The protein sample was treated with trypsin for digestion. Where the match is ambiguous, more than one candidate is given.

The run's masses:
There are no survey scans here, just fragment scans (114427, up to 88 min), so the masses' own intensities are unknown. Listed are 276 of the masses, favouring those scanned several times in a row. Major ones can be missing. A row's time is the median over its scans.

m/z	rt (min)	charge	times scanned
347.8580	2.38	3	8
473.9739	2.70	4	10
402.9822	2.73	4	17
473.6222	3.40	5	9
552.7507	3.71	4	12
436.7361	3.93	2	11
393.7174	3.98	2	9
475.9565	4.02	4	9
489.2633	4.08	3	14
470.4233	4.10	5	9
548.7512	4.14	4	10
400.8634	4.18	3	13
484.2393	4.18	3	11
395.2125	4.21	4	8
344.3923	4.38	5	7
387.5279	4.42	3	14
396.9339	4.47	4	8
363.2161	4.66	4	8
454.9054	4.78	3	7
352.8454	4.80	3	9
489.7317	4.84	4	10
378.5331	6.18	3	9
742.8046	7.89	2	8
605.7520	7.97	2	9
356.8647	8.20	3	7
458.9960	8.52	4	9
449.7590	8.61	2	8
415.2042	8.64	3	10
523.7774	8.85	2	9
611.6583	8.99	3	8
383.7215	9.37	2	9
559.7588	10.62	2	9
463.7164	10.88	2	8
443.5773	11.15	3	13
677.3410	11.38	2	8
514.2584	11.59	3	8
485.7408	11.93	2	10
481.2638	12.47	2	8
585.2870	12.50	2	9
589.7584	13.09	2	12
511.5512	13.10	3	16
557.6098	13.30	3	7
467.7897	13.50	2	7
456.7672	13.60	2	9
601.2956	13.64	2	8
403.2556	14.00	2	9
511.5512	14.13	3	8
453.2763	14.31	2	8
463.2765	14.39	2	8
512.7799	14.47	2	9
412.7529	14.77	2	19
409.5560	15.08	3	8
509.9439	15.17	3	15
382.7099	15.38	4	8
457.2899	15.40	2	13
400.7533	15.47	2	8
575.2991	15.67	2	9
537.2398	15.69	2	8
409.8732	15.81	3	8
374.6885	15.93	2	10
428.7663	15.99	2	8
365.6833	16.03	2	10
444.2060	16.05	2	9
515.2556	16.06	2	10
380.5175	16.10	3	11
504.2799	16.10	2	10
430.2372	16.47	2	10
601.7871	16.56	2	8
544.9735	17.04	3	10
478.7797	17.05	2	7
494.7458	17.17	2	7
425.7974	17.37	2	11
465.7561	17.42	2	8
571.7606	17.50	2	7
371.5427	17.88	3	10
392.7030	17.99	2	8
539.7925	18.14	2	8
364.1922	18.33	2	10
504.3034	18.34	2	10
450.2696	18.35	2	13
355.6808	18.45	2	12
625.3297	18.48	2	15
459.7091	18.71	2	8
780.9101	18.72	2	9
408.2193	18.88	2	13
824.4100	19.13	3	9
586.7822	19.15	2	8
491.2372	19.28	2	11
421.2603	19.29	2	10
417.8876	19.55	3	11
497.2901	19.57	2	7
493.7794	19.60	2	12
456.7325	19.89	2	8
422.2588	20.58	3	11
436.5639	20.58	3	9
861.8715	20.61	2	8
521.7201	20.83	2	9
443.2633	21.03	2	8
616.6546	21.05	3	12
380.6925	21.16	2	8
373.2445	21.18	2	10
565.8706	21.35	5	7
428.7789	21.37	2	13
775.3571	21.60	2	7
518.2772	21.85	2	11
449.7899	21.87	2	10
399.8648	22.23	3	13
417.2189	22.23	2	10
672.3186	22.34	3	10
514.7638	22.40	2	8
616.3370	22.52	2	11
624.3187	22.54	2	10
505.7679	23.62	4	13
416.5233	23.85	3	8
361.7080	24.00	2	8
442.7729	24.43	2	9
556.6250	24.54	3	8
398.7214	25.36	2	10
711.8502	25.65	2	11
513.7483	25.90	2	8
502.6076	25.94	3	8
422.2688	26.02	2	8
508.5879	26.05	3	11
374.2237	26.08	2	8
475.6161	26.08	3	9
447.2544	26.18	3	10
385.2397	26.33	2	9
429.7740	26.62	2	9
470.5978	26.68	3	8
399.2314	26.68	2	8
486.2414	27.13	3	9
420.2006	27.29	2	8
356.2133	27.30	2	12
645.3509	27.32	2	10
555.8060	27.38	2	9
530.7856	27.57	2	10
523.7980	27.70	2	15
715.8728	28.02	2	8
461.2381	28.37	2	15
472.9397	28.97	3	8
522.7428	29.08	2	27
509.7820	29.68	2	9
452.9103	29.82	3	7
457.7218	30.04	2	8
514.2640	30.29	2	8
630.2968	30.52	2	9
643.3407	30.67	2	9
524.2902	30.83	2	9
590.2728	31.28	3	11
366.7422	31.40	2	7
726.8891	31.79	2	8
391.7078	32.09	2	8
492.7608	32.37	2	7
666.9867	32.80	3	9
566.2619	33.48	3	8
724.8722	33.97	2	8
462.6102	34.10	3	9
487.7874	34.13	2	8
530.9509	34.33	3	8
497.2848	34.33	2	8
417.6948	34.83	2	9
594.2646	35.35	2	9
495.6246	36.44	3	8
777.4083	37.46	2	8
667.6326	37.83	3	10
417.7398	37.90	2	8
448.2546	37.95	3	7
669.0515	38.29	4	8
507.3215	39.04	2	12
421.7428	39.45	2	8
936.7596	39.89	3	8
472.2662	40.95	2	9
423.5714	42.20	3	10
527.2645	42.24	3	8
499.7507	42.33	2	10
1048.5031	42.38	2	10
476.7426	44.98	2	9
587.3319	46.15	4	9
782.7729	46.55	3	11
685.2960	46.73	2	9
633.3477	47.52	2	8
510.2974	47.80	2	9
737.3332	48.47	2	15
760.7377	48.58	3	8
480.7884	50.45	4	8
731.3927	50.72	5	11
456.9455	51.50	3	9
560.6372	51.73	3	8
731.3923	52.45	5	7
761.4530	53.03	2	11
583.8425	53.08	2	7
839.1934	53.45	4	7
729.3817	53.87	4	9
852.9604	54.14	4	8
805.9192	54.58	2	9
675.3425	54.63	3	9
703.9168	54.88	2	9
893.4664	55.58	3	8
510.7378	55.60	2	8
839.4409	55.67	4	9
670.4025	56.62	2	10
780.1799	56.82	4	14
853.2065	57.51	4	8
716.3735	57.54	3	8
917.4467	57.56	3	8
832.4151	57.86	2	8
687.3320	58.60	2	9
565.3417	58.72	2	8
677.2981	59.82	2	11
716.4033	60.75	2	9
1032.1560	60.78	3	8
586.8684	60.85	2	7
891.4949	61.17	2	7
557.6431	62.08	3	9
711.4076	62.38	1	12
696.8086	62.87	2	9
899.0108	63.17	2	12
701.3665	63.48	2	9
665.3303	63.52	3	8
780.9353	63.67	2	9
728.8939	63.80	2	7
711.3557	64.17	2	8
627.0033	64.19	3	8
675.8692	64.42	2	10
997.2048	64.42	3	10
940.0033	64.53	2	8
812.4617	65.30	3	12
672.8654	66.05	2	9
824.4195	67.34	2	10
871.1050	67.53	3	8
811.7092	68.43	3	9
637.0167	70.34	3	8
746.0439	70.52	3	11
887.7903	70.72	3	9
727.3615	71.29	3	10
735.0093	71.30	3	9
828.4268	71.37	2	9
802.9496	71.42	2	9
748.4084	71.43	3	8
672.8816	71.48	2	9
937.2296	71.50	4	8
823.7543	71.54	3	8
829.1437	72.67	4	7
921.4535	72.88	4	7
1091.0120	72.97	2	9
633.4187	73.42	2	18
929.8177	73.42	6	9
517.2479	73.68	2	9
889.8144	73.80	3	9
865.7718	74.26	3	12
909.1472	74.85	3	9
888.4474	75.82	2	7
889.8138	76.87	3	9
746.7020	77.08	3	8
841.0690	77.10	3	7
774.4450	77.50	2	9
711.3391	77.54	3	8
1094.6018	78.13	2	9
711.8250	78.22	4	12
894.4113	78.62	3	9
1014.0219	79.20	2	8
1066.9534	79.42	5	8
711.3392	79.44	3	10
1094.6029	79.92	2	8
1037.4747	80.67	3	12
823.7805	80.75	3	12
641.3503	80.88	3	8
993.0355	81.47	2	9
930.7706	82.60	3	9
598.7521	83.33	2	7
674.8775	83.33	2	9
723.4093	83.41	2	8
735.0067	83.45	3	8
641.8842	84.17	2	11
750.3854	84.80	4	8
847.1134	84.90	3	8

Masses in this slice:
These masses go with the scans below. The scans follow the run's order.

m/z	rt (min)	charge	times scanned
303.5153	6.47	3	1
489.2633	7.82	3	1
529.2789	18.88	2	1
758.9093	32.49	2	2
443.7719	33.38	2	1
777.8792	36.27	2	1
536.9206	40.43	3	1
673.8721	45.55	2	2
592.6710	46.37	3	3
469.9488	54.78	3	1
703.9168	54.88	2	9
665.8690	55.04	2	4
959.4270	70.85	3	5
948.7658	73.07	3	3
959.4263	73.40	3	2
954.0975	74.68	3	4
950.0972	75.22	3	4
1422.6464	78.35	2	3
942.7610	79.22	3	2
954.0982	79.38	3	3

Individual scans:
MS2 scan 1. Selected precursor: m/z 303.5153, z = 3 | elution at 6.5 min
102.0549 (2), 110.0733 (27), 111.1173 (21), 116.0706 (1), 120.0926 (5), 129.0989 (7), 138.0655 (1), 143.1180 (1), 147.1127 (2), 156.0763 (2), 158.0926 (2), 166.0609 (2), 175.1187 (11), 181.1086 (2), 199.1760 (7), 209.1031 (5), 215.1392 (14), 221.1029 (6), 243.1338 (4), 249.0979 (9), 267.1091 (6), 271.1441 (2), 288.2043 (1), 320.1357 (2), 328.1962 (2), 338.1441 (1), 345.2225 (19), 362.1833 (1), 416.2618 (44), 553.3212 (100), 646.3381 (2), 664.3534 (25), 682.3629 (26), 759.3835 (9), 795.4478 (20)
Proposed sequence: ILEHAGIR (confidence 99%)
Peak annotations:
Imm-E: 102.0549
Imm-H: 110.0733
y1-NH3: 158.0926
y1: 175.1187
int HA-CO: 181.1086
int HA: 209.1031
int LE-CO: 215.1392
int LE: 243.1338
int EH-H2O: 249.0979
int EH: 267.1091
y2: 288.2043
int EHA-H2O: 320.1357
y3-NH3: 328.1962
int EHA: 338.1441
y3: 345.2225
y4: 416.2618
y5: 553.3212
y6-H2O: 664.3534
y6: 682.3629
y7: 795.4478

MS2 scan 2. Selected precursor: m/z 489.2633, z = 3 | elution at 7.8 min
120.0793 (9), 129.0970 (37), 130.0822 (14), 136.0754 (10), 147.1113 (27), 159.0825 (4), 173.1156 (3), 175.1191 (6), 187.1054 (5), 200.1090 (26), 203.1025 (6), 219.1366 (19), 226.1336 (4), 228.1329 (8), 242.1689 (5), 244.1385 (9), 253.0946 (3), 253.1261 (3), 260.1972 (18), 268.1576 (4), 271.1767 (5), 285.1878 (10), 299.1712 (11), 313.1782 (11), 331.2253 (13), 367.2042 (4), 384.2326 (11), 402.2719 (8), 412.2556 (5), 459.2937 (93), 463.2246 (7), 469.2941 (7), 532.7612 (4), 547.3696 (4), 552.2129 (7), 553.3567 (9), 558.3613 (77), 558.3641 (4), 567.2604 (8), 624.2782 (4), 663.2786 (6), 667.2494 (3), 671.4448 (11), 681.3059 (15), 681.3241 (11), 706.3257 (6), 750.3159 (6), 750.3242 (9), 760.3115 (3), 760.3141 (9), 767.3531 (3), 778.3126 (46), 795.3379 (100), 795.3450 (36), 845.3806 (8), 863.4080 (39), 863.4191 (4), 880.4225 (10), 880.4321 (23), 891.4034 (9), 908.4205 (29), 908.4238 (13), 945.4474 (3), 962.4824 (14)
Proposed sequence: KDHGEGGNIVGAALK (confidence 99%)
Peak annotations:
y1: 147.1113
int NI: 228.1329
int DH: 253.0946
y2: 260.1972
int VGAA: 299.1712
y4: 402.2719
y5: 459.2937
b11²⁺: 532.7612
y6: 558.3613
b5: 567.2604
b6: 624.2782
b7-H2O: 663.2786
y7: 671.4448
b7: 681.3059
b8-NH3: 778.3126
b8: 795.3379
a9: 880.4321
b9-NH3: 891.4034
b9: 908.4205

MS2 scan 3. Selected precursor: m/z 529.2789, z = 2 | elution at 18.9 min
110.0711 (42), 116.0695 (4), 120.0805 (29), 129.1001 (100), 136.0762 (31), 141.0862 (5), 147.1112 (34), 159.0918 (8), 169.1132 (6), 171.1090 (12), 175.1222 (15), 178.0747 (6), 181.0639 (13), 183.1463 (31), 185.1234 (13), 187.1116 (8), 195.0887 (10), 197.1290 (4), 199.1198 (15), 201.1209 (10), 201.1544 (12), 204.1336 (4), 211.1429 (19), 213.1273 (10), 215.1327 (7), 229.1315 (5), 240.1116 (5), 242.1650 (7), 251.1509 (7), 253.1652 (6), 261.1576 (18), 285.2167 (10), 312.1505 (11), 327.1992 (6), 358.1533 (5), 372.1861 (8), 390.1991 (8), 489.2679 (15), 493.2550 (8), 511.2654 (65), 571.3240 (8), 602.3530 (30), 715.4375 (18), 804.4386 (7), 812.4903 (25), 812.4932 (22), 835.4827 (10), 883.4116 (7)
Proposed sequence: DEPLLVENK picked at isotope +1 (confidence 90%)
Peak annotations:
y1: 147.1112
y2: 261.1576
y3-H2O: 372.1861
y3: 390.1991
y4: 489.2679
y5: 602.3530
y6: 715.4375
y7: 812.4903

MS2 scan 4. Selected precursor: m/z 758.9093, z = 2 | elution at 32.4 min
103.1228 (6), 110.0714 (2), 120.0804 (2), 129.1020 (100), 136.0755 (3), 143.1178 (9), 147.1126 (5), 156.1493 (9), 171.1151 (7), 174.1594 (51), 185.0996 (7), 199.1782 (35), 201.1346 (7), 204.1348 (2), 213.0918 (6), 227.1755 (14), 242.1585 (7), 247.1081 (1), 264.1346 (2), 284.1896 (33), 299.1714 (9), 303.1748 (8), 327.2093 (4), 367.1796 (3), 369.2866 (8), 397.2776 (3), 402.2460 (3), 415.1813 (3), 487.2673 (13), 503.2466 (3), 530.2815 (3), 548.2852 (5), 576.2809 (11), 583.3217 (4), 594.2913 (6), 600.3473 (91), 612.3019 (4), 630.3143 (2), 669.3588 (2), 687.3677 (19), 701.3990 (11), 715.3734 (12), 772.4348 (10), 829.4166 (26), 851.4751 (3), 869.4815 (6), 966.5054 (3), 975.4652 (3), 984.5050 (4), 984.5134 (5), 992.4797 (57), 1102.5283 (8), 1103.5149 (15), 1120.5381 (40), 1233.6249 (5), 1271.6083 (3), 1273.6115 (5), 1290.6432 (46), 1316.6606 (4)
Proposed sequence: LIGLQYNDPTVQR (confidence 99%)
Peak annotations:
Imm-Y: 136.0755
a2: 199.1782
b2: 227.1755
int GLQ: 299.1714
y2: 303.1748
a4: 369.2866
b4: 397.2776
y3: 402.2460
y5-NH3: 583.3217
y5: 600.3473
y6: 715.3734
y7: 829.4166
y8: 992.4797
y9-H2O: 1102.5283
y9-NH3: 1103.5149
y9: 1120.5381
y10: 1233.6249
y11-NH3: 1273.6115
y11: 1290.6432

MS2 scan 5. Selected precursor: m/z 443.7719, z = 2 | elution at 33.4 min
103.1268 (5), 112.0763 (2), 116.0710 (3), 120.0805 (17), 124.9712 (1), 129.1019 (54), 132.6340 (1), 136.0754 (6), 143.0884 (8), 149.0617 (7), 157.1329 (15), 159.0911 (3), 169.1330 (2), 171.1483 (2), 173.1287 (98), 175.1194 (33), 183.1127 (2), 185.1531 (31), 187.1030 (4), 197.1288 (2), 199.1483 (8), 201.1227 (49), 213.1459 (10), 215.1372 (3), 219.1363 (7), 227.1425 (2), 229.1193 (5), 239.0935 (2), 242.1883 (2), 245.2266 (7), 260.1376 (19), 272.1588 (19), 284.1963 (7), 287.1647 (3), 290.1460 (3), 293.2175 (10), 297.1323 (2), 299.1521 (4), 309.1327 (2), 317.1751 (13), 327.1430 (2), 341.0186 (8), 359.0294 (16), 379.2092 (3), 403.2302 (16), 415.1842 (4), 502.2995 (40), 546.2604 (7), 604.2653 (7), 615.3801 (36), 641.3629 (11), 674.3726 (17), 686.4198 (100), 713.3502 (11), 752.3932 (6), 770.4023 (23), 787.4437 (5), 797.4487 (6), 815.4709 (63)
Proposed sequence: SLALVIDR (confidence 99%)
Peak annotations:
a2: 173.1287
y1: 175.1194
b2-H2O: 183.1127
b2: 201.1227
int ID: 229.1193
b3: 272.1588
int ALV: 284.1963
y2: 290.1460
y3: 403.2302
y4: 502.2995
y5: 615.3801
y6: 686.4198

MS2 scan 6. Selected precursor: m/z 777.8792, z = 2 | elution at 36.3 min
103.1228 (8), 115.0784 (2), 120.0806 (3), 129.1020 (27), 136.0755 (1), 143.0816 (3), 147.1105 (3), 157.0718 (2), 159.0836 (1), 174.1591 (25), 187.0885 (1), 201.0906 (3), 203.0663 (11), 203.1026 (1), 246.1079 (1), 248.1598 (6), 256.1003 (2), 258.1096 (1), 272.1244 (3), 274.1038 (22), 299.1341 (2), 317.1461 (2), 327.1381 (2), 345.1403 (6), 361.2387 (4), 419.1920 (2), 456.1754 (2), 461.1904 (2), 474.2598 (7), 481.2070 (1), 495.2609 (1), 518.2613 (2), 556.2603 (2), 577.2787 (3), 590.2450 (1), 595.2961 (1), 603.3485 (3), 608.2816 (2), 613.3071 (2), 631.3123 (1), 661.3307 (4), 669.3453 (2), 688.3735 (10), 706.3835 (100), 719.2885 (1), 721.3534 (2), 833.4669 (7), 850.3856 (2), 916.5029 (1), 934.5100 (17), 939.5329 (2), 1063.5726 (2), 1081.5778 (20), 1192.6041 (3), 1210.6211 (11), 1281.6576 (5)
Proposed sequence: SDAAEFTETELITK (confidence 99%)
Peak annotations:
Imm-F: 120.0806
y1-H2O: 129.1020
y1: 147.1105
b2: 203.0663
a3: 246.1079
y2: 248.1598
int DAA: 258.1096
int AAE: 272.1244
b3: 274.1038
a4: 317.1461
b4: 345.1403
int AAEF: 419.1920
b5-H2O: 456.1754
int TETE: 461.1904
y7: 833.4669
y8-H2O: 916.5029
y8: 934.5100
y9-H2O: 1063.5726
y9: 1081.5778
y10-H2O: 1192.6041
y10: 1210.6211
y11: 1281.6576

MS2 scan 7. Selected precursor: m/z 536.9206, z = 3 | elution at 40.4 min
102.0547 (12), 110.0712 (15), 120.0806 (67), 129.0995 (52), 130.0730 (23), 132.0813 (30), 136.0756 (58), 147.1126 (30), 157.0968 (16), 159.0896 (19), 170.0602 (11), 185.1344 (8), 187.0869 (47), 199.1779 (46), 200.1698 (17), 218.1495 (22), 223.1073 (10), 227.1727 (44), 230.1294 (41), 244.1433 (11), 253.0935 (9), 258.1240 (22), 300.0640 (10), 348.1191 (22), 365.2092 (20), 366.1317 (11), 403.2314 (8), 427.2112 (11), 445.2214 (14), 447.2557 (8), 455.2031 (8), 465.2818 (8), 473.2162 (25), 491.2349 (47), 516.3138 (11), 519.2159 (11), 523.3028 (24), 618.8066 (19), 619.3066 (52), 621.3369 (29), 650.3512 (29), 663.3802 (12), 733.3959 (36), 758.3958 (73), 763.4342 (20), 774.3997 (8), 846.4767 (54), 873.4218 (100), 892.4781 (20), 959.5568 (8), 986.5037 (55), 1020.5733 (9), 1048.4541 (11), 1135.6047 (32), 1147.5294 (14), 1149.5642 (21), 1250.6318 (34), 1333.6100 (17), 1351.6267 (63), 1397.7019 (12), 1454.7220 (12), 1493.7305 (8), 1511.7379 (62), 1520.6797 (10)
Proposed sequence: AWDSYIDHEFVAR (confidence 99%)
Peak annotations:
Imm-E: 102.0547
Imm-H: 110.0712
Imm-F: 120.0806
Imm-Y: 136.0756
Imm-W: 159.0896
a2: 230.1294
b2: 258.1240
int DSY-H2O: 348.1191
int DSY: 366.1317
y10²⁺: 618.8066
y5: 621.3369
y6: 758.3958
y7: 873.4218
y8: 986.5037
y9: 1149.5642
y11-H2O: 1333.6100
y11: 1351.6267
y12-NH3: 1520.6797

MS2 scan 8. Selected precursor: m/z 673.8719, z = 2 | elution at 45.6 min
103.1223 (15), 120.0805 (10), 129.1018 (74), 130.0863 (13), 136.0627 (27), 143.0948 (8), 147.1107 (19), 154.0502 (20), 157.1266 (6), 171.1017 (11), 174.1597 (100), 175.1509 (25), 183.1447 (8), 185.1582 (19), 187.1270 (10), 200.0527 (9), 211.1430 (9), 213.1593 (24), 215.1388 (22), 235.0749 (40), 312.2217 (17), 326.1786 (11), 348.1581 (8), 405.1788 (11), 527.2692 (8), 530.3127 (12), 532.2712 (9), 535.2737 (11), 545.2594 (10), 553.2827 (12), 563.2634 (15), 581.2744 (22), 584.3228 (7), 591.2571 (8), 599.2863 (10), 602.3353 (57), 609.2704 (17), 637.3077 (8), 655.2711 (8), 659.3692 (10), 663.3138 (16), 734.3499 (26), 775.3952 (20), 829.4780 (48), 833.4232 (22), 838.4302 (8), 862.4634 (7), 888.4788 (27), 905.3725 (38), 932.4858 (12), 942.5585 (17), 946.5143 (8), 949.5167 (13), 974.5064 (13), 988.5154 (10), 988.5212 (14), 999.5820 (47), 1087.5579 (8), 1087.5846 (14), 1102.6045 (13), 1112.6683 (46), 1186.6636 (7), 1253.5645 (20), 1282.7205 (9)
Proposed sequence: SM(ox)LGLGLENIGVK (confidence 99%)
Peak annotations:
y1-H2O: 129.1018
y1-NH3: 130.0863
y1: 147.1107
b2: 235.0749
b3: 348.1581
b4: 405.1788
y6: 659.3692
y8: 829.4780
y9: 942.5585
y10: 999.5820
y11: 1112.6683

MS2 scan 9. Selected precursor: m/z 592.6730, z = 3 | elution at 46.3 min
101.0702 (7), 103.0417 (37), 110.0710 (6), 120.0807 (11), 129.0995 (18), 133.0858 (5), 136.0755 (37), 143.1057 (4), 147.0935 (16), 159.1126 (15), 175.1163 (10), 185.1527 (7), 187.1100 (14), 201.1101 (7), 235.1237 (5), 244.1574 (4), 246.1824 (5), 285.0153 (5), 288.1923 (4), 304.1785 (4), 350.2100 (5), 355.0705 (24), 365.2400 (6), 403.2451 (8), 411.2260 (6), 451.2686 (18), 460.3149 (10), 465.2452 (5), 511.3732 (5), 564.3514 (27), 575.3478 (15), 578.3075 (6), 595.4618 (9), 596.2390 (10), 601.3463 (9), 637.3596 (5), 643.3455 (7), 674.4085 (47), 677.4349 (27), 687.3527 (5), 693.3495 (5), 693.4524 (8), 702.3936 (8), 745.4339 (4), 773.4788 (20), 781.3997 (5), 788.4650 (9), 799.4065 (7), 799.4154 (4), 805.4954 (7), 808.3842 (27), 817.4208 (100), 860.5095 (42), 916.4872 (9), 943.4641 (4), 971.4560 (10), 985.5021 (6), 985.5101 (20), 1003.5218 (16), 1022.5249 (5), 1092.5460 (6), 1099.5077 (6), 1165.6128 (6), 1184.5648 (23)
Proposed sequence: FRVPTTDVSVVDLTVK (confidence 90%)
Peak annotations:
Imm-F: 120.0807
y2: 246.1824
b2: 304.1785
b3: 403.2451
y4: 460.3149
b5: 601.3463
y6: 674.4085
b6: 702.3936
y7: 773.4788
b7-H2O: 799.4065
b7: 817.4208
y8: 860.5095
b8: 916.4872
b9-H2O: 985.5101
b9: 1003.5218

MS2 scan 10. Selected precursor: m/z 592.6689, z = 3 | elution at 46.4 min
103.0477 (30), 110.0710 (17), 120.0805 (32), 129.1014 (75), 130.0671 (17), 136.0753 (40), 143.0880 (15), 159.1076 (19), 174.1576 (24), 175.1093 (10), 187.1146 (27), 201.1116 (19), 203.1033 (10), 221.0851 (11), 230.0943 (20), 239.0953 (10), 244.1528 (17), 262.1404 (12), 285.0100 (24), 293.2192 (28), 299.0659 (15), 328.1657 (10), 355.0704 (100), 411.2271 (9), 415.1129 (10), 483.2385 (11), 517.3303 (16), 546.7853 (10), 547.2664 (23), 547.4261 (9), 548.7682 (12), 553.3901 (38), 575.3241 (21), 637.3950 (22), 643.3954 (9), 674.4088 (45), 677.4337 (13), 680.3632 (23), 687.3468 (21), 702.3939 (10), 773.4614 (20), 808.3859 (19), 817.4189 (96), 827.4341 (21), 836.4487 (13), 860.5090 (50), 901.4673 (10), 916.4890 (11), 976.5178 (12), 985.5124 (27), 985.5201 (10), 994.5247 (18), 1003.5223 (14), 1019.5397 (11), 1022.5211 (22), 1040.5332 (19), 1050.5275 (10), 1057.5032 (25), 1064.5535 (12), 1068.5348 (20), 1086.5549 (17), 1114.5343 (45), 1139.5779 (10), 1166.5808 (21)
Same precursor as scan 9 and at about the same time. Recurring here: that scan's b6, b7, b8, b9, y6 and y8.
Proposed sequence: FRVPTTDVSVVDLTVK (confidence 85%)
Peak annotations:
Imm-F: 120.0805
y1-H2O: 129.1014
y6: 674.4088
b6: 702.3939
b7: 817.4189
y8: 860.5090
b8: 916.4890
b9-H2O: 985.5124
b9: 1003.5223

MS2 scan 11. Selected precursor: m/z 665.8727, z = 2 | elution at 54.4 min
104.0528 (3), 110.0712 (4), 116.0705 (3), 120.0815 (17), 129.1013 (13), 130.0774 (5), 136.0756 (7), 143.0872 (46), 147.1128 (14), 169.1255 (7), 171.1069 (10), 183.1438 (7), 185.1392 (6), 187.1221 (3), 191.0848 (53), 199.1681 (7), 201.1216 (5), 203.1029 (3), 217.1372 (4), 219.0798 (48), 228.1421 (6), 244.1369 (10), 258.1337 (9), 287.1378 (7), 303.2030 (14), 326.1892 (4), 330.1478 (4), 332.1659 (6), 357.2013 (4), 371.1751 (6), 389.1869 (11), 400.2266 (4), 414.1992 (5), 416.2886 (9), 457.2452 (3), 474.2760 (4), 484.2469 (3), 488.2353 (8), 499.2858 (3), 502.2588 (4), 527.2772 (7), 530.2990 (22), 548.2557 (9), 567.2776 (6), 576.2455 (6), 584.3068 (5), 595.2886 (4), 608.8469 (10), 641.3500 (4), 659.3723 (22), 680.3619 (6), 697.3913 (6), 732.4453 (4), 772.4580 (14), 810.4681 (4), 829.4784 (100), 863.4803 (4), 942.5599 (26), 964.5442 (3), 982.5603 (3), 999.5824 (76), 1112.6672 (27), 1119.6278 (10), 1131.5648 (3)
Compared with scan 8, this peptide measures about 16.00 Da lighter. Shared peaks include that scan's y1, y6, y8, y9, y10 and y11. Shifted by that mass: that scan's b2 to 219.0798, b3 to 332.1659, b4 to 389.1869.
Proposed sequence: SMLGLGLENIGVK (confidence 99%)
Peak annotations:
Imm-M: 104.0528
y1-H2O: 129.1013
y1: 147.1128
a2: 191.0848
b2: 219.0798
y3: 303.2030
b3: 332.1659
b4-H2O: 371.1751
b4: 389.1869
int GLEN: 414.1992
y4: 416.2886
y6: 659.3723
y7: 772.4580
y8: 829.4784
y9: 942.5599
y10-NH3: 982.5603
y10: 999.5824
y11: 1112.6672

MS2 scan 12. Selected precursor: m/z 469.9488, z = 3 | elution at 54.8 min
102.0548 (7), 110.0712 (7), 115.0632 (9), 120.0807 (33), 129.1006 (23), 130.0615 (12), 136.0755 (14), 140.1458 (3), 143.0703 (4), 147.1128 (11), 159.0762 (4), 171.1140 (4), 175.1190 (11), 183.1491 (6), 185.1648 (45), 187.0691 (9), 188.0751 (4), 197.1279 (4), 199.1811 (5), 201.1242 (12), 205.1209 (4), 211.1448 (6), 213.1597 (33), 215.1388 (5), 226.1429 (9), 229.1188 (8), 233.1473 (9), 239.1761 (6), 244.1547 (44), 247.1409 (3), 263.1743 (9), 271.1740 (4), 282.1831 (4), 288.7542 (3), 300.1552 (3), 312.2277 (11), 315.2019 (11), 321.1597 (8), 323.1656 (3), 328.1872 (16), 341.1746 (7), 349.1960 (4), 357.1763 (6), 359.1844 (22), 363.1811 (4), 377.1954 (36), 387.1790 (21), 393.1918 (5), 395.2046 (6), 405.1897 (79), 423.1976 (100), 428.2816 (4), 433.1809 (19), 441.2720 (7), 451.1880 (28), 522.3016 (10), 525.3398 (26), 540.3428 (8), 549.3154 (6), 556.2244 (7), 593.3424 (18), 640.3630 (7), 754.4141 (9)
Proposed sequence: VIVIDINDPLAPK picked at isotope +1 (confidence 99%)
Peak annotations:
y1-H2O: 129.1006
y1: 147.1128
a2: 185.1648
b2: 213.1597
y5²⁺: 263.1743
int PLA: 282.1831
b3: 312.2277
y3: 315.2019
int VID: 328.1872
y4: 428.2816
int IVID: 441.2720
y5: 525.3398
b5: 540.3428
y6: 640.3630
y7: 754.4141

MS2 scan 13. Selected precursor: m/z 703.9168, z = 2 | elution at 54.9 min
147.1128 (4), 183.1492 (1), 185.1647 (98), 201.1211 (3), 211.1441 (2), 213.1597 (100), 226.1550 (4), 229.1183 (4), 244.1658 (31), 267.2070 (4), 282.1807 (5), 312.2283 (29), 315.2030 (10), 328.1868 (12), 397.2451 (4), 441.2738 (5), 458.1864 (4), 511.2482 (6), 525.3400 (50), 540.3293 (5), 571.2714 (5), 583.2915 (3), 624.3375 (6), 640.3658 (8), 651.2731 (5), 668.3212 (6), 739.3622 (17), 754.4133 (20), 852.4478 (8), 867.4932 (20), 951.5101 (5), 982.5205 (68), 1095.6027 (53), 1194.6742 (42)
Proposed sequence: VIVIDINDPLAPK (confidence 99%)
Peak annotations:
y1: 147.1128
int PL-CO: 183.1492
a2: 185.1647
int PL: 211.1441
b2: 213.1597
y2-H2O: 226.1550
int ID: 229.1183
y2: 244.1658
int PLA: 282.1807
b3: 312.2283
y3: 315.2030
int VID: 328.1868
int IVID: 441.2738
int DIND: 458.1864
y5: 525.3400
y6: 640.3658
y7: 754.4133
y8: 867.4932
y9: 982.5205
y10: 1095.6027
y11: 1194.6742

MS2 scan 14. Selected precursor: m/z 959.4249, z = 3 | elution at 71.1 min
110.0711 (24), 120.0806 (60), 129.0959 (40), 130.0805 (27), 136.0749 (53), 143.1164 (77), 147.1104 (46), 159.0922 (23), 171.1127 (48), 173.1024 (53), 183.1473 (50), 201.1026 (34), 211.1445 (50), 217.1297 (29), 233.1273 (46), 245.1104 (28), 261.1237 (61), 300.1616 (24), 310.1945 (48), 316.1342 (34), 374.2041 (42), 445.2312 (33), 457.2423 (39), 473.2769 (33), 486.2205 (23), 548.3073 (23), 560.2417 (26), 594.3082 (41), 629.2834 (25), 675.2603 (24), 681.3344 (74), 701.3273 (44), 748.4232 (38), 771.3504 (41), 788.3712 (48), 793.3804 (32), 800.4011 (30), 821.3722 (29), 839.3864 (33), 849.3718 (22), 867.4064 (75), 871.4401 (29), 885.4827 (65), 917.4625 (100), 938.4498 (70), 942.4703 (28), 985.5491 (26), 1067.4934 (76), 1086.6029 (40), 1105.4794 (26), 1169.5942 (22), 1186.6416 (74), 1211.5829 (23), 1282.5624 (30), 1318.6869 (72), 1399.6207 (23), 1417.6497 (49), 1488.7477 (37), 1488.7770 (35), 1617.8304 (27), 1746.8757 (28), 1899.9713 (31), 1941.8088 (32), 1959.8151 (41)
Proposed sequence: YPIVSIEDPFAEDDW(diox)EAWSHFYK (confidence 80%)
Peak annotations:
Imm-H: 110.0711
Imm-F: 120.0806
Imm-Y: 136.0749
y1: 147.1104
Imm-W: 159.0922
a2: 233.1273
b2: 261.1237
b3: 374.2041
y3: 457.2423
b4: 473.2769
y4: 594.3082
int PFAEDD: 675.2603
y5: 681.3344
y6: 867.4064
b8: 917.4625
y7: 938.4498
y8: 1067.4934
y15-H2O: 1941.8088
y15: 1959.8151

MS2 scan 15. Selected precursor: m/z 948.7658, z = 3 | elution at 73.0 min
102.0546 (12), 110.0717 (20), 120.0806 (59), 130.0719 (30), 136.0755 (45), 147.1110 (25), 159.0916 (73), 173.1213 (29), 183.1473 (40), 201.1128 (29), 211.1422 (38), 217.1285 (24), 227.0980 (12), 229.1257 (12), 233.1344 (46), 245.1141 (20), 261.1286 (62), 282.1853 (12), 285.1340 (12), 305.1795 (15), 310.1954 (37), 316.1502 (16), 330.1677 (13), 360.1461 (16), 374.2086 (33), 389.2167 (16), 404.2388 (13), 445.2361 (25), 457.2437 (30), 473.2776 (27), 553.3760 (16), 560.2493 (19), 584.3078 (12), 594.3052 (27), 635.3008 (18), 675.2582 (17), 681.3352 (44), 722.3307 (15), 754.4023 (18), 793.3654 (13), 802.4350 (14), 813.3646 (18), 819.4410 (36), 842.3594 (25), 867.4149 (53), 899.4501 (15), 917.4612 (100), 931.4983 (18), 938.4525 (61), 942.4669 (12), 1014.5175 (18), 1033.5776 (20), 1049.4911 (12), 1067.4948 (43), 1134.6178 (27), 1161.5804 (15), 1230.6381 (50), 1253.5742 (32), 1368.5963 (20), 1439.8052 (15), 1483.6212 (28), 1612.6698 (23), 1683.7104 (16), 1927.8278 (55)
Proposed sequence: YPIVSIEDPFAEDDWEAWSHFYK (confidence 99%)
Peak annotations:
Imm-E: 102.0546
Imm-H: 110.0717
Imm-F: 120.0806
Imm-Y: 136.0755
y1: 147.1110
Imm-W: 159.0916
int PI-CO: 183.1473
int PI: 211.1422
y3²⁺: 229.1257
int HF: 285.1340
int SIE: 330.1677
b3: 374.2086
y3: 457.2437
b4: 473.2776
y4: 594.3052
int PFAEDD: 675.2582
y5: 681.3352
b7: 802.4350
y13²⁺: 842.3594
y6: 867.4149
b8-H2O: 899.4501
b8: 917.4612
y7: 938.4525
b9: 1014.5175
y8-H2O: 1049.4911
y8: 1067.4948
b10: 1161.5804
y9: 1253.5742
y10: 1368.5963
y11: 1483.6212
y12: 1612.6698
y13: 1683.7104
y15: 1927.8278

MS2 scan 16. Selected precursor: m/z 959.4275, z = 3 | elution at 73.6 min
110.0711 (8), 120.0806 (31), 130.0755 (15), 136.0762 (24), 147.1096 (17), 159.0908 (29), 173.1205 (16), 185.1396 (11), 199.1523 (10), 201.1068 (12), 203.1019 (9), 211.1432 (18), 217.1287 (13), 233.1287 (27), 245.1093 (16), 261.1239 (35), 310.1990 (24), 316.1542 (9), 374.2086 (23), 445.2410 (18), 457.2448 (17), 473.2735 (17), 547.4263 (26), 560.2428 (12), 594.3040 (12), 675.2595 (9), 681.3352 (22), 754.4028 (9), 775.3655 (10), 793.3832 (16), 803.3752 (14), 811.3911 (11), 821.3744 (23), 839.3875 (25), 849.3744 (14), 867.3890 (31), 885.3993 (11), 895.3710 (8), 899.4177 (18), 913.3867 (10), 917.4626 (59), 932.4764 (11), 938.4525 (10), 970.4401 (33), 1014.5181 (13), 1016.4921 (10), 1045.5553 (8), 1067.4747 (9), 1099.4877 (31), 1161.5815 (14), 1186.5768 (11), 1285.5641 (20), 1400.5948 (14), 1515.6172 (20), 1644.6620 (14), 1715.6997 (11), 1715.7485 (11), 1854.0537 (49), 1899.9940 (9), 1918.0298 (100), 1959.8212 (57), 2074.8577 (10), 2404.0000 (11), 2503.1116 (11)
Against scan 15, the neutral mass is about 31.99 Da heavier. Shared peaks include that scan's b3, b4, b8, b9, b10, y3, y4 and y5. Shifted by that mass: scan 15's y7 to 970.4401, y8 to 1099.4877, y9 to 1285.5641, y10 to 1400.5948, y11 to 1515.6172.
Proposed sequence: YPIVSIEDPFAEDDWEAW(diox)SHFYK (confidence 90%)
Peak annotations:
Imm-H: 110.0711
Imm-F: 120.0806
Imm-Y: 136.0762
Imm-W: 159.0908
int PI: 211.1432
a2: 233.1287
b2: 261.1239
b3: 374.2086
y3: 457.2448
b4: 473.2735
y4: 594.3040
int PFAEDD: 675.2595
y5: 681.3352
b8: 917.4626
y7: 970.4401
b9: 1014.5181
y8: 1099.4877
b10: 1161.5815
y9: 1285.5641
y10: 1400.5948
y11: 1515.6172
y12: 1644.6620
y13: 1715.6997
y15: 1959.8212
y16: 2074.8577
y19: 2404.0000

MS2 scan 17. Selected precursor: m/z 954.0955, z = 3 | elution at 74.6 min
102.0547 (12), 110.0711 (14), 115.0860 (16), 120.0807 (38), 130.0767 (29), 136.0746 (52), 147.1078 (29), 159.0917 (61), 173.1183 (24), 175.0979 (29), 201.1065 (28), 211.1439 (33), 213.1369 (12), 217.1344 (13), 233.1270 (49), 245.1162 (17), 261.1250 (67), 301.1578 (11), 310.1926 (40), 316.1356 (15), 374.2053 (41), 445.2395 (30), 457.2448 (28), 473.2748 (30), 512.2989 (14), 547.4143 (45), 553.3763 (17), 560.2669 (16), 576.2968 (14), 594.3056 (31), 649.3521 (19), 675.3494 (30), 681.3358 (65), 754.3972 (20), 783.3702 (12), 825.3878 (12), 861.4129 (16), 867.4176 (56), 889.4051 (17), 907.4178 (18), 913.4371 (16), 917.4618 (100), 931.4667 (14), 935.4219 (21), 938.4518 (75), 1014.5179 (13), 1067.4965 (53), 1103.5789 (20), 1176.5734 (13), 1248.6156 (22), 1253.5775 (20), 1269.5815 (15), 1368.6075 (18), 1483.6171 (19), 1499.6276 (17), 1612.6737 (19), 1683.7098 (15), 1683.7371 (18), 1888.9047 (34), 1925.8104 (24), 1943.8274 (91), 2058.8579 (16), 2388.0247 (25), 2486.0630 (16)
Against scan 15, the neutral mass is about 15.99 Da heavier. Shared peaks include scan 15's y6, y7, y8, y9, y10, y11, y12 and y13. Moved by the same mass: that scan's y15 to 1943.8274.
Proposed sequence: YPIVSIEDP(ox)FAEDDWEAWSHFYK (confidence 70%)
Peak annotations:
Imm-E: 102.0547
Imm-H: 110.0711
Imm-F: 120.0807
Imm-Y: 136.0746
Imm-W: 159.0917
int PI: 211.1439
a2: 233.1270
b2: 261.1250
b3: 374.2053
y3: 457.2448
b4: 473.2748
y4-H2O: 576.2968
y4: 594.3056
y5: 681.3358
y6: 867.4176
b8: 917.4618
y7: 938.4518
y8: 1067.4965
b11: 1248.6156
y9: 1253.5775
y10: 1368.6075
y11: 1483.6171
y12: 1612.6737
y13: 1683.7098
y15-H2O: 1925.8104
y15: 1943.8274
y16: 2058.8579
y19: 2388.0247

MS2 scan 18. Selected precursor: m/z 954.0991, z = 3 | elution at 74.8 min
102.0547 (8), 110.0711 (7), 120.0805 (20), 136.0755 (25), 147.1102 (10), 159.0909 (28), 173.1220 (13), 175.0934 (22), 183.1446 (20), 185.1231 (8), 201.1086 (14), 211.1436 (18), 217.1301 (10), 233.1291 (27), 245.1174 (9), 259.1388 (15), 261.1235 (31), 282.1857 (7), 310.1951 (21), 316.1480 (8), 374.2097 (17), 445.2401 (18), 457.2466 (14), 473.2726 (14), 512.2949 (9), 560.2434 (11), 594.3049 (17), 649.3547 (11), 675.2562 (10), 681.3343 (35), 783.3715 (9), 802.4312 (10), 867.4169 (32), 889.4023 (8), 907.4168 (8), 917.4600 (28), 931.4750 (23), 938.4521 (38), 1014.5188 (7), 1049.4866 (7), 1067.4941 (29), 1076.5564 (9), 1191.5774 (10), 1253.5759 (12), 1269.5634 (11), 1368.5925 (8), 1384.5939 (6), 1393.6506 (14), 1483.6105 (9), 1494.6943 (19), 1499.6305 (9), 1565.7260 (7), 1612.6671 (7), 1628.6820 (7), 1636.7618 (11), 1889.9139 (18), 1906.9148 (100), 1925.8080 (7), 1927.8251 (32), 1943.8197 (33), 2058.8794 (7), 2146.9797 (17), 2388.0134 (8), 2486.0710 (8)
Proposed sequence: YPIVSIEDP(ox)FAEDDWEAWSHFYK (confidence 35%) or YPIVSIEDPFAEDDW(ox)EAWSHFYK (confidence 35%)
The site of the modification is ambiguous.
Peak annotations for the first candidate:
Imm-E: 102.0547
Imm-H: 110.0711
Imm-F: 120.0805
Imm-Y: 136.0755
y1: 147.1102
Imm-W: 159.0909
int PI: 211.1436
a2: 233.1291
b2: 261.1235
b3: 374.2097
y3: 457.2466
b4: 473.2726
y4: 594.3049
y5: 681.3343
b7: 802.4312
y6: 867.4169
b8: 917.4600
y7: 938.4521
y8-H2O: 1049.4866
y8: 1067.4941
y9: 1253.5759
y10: 1368.5925
y11: 1483.6105
y12: 1612.6671
y15-H2O: 1925.8080
y15: 1943.8197
y16: 2058.8794
y19: 2388.0134

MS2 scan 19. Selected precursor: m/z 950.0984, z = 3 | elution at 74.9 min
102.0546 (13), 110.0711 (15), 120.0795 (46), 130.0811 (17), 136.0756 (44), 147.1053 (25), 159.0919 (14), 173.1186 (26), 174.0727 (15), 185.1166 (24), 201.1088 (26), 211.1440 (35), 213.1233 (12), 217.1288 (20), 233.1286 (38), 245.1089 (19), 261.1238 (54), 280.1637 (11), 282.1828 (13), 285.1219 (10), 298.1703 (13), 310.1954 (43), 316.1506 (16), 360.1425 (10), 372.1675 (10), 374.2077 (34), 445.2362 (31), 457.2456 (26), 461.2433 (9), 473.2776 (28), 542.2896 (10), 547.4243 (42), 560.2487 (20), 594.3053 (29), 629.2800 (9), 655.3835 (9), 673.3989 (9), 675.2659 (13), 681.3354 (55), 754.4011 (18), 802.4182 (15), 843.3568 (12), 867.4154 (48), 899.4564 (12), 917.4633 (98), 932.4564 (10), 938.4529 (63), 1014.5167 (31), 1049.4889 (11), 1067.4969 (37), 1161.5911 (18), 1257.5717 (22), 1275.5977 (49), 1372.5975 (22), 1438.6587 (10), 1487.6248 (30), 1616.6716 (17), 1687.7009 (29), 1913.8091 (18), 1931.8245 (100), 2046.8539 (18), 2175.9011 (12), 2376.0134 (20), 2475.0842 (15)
Compared with scan 15, the neutral mass is about 4.00 Da heavier. Shared peaks include scan 15's b9, b10, y3, y4, y5, y6, y7 and y8. Shifted by that mass: that scan's y9 to 1257.5717, y10 to 1372.5975, y11 to 1487.6248, y12 to 1616.6716, y13 to 1687.7009.
Proposed sequence: YPIVSIEDPFAEDDW(kyn)EAWSHFYK (confidence 90%)
Peak annotations:
Imm-E: 102.0546
Imm-H: 110.0711
Imm-F: 120.0795
Imm-Y: 136.0756
Imm-W: 159.0919
int PI: 211.1440
a2: 233.1286
b2: 261.1238
int SHF: 372.1675
b3: 374.2077
y3: 457.2456
b4: 473.2776
y4: 594.3053
b6-H2O: 655.3835
b6: 673.3989
int PFAEDD: 675.2659
y5: 681.3354
y6: 867.4154
b8-H2O: 899.4564
b8: 917.4633
y7: 938.4529
b9: 1014.5167
y8-H2O: 1049.4889
y8: 1067.4969
b10: 1161.5911
y9: 1257.5717
y10: 1372.5975
y11: 1487.6248
y12: 1616.6716
y13: 1687.7009
y15-H2O: 1913.8091
y15: 1931.8245
y16: 2046.8539
y17: 2175.9011
y19: 2376.0134
y20: 2475.0842

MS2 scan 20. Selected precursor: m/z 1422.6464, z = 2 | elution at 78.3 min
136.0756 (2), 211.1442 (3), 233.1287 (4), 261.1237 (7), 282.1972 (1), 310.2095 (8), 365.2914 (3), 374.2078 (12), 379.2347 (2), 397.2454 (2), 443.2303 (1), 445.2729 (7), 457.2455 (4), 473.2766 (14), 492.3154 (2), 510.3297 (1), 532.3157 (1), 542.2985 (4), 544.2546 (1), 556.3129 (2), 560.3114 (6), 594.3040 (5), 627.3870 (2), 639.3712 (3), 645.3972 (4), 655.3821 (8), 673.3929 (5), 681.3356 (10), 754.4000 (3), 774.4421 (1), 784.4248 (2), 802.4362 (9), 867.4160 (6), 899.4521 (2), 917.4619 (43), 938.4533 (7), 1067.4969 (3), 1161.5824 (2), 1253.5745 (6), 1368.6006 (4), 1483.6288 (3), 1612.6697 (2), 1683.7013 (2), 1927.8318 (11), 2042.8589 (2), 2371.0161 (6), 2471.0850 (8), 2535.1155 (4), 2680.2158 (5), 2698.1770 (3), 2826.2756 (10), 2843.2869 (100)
Same neutral mass as scan 15, in a different charge state, but 5 min later. Shared peaks include that scan's y7, y8, y9, y10, y11, y12, y13 and y15.
Proposed sequence: YPIVSIEDPFAEDDWEAWSHFYK (confidence 99%)
Peak annotations:
Imm-Y: 136.0756
int PI: 211.1442
a2: 233.1287
b2: 261.1237
b3: 374.2078
int PIVS: 397.2454
y3: 457.2455
b4: 473.2766
int PIVSI: 510.3297
a5: 532.3157
b5-H2O: 542.2985
b5: 560.3114
y4: 594.3040
int PIVSIE: 639.3712
a6: 645.3972
b6-H2O: 655.3821
b6: 673.3929
y5: 681.3356
a7: 774.4421
b7-H2O: 784.4248
b7: 802.4362
y6: 867.4160
b8-H2O: 899.4521
b8: 917.4619
y7: 938.4533
y8: 1067.4969
b10: 1161.5824
y9: 1253.5745
y10: 1368.6006
y11: 1483.6288
y12: 1612.6697
y13: 1683.7013
y15: 1927.8318
y16: 2042.8589
y20: 2471.0850
b21: 2535.1155
b22: 2698.1770

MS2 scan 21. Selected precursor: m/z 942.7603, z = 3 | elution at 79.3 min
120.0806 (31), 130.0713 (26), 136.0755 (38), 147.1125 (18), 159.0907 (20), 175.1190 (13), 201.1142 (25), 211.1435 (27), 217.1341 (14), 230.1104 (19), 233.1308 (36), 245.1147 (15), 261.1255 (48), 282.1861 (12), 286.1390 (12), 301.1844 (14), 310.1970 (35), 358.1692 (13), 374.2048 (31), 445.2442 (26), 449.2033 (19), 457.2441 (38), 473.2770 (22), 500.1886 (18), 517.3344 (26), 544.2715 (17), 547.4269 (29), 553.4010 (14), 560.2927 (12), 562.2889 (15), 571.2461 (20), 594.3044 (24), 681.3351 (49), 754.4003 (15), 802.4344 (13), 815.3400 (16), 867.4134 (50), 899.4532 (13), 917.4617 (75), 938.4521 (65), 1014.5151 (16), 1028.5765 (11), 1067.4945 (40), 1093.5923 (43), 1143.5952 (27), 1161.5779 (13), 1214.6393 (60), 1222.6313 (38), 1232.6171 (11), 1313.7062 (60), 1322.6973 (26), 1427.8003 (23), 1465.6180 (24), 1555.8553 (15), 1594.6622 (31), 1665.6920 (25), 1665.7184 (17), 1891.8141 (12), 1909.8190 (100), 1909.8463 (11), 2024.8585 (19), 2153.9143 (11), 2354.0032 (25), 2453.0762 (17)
Proposed sequence: YPIVSIEDPFAED(-h2o)DWEAWSHFYK (confidence 45%) or YPIVSIEDPFAEDD(-h2o)WEAWSHFYK (confidence 45%)
The site of the modification is ambiguous.
Peak annotations for the first candidate:
Imm-F: 120.0806
Imm-Y: 136.0755
y1: 147.1125
Imm-W: 159.0907
int PI: 211.1435
a2: 233.1308
b2: 261.1255
b3: 374.2048
y3: 457.2441
b4: 473.2770
y4: 594.3044
y5: 681.3351
b7: 802.4344
y6: 867.4134
b8-H2O: 899.4532
b8: 917.4617
y7: 938.4521
b9: 1014.5151
y8: 1067.4945
b10: 1161.5779
b11: 1232.6171
y11: 1465.6180
y12: 1594.6622
y13: 1665.6920
y15-H2O: 1891.8141
y15: 1909.8190
y16: 2024.8585
y19: 2354.0032
y20: 2453.0762

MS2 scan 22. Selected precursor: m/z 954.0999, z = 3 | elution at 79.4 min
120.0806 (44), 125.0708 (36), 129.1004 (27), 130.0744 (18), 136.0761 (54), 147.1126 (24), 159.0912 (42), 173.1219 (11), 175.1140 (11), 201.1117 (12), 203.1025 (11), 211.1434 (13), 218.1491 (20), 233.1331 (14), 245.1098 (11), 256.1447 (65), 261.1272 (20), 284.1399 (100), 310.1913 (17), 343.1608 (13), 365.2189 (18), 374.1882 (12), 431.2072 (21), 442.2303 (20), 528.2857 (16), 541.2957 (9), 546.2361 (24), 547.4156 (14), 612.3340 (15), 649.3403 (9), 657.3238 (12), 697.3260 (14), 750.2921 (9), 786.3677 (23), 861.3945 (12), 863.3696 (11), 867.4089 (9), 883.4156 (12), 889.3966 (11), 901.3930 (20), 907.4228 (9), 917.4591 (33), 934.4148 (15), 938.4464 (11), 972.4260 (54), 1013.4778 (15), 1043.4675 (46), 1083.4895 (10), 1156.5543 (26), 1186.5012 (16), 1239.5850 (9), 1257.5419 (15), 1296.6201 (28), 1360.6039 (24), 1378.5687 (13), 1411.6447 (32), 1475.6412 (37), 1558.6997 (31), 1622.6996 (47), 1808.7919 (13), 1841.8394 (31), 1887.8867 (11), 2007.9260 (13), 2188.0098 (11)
Proposed sequence: YPIVSIEDPFAEDDWEAWSH(ox)FYK (confidence 15%) or YPIVSIEDPFAEDDWEAW(ox)SHFYK (confidence 10%) or YPIVSIEDP(ox)FAEDDWEAWSHFYK (confidence 5%)
The site of the modification is ambiguous.
Peak annotations for the first candidate:
Imm-F: 120.0806
Imm-Y: 136.0761
y1: 147.1126
Imm-W: 159.0912
a2: 233.1331
b2: 261.1272
y5: 697.3260
y6: 883.4156
b8: 917.4591
y15²⁺: 972.4260
y8: 1083.4895

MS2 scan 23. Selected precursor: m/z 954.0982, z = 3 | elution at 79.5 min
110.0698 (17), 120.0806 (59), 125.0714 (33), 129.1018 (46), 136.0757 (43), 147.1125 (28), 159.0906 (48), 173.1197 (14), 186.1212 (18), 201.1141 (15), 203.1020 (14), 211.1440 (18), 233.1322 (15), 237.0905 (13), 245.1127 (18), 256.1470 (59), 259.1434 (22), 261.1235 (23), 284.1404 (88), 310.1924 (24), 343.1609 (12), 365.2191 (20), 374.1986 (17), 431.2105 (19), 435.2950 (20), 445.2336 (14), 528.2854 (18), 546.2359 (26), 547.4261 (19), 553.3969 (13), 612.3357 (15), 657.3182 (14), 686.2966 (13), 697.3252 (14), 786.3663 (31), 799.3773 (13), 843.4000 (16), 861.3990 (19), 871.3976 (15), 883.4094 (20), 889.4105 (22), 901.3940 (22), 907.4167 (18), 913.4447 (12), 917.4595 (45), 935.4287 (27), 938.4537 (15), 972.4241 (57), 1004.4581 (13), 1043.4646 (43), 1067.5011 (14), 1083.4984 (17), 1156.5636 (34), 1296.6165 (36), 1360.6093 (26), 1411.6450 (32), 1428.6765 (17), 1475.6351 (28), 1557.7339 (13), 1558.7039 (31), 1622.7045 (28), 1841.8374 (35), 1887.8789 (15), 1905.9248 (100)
Proposed sequence: YPIVSIEDP(ox)FAEDDWEAWSHFYK (confidence 15%) or YPIVSIEDPFAEDDW(ox)EAWSHFYK (confidence 10%) or YPIVSIEDPFAEDDWEAW(ox)SHFYK (confidence 10%) or YPIVSIEDPFAEDDWEAWSH(ox)FYK (confidence 5%)
The site of the modification is ambiguous.
Peak annotations for the first candidate:
Imm-H: 110.0698
Imm-F: 120.0806
y1-H2O: 129.1018
Imm-Y: 136.0757
y1: 147.1125
Imm-W: 159.0906
a2: 233.1322
b2: 261.1235
b8: 917.4595
y7: 938.4537
y15²⁺: 972.4241
y8: 1067.5011

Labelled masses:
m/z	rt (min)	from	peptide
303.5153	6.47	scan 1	ILEHAGIR
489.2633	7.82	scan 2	KDHGEGGNIVGAALK
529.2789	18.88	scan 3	DEPLLVENK picked at isotope +1
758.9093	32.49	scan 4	LIGLQYNDPTVQR
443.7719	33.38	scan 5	SLALVIDR
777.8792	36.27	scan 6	SDAAEFTETELITK
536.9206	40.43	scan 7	AWDSYIDHEFVAR
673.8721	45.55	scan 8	SM(ox)LGLGLENIGVK
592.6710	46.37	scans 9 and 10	FRVPTTDVSVVDLTVK
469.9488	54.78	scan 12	VIVIDINDPLAPK picked at isotope +1
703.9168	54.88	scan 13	VIVIDINDPLAPK
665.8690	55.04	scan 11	SMLGLGLENIGVK
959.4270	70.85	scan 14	YPIVSIEDPFAEDDW(diox)EAWSHFYK (uncertain)
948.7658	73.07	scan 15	YPIVSIEDPFAEDDWEAWSHFYK
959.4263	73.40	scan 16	YPIVSIEDPFAEDDWEAW(diox)SHFYK
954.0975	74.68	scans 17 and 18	YPIVSIEDP(ox)FAEDDWEAWSHFYK (uncertain)
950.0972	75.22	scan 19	YPIVSIEDPFAEDDW(kyn)EAWSHFYK
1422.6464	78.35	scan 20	YPIVSIEDPFAEDDWEAWSHFYK
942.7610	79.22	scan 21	YPIVSIEDPFAED(-h2o)DWEAWSHFYK (site uncertain)
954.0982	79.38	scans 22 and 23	YPIVSIEDPFAEDDWEAWSH(ox)FYK (only a guess)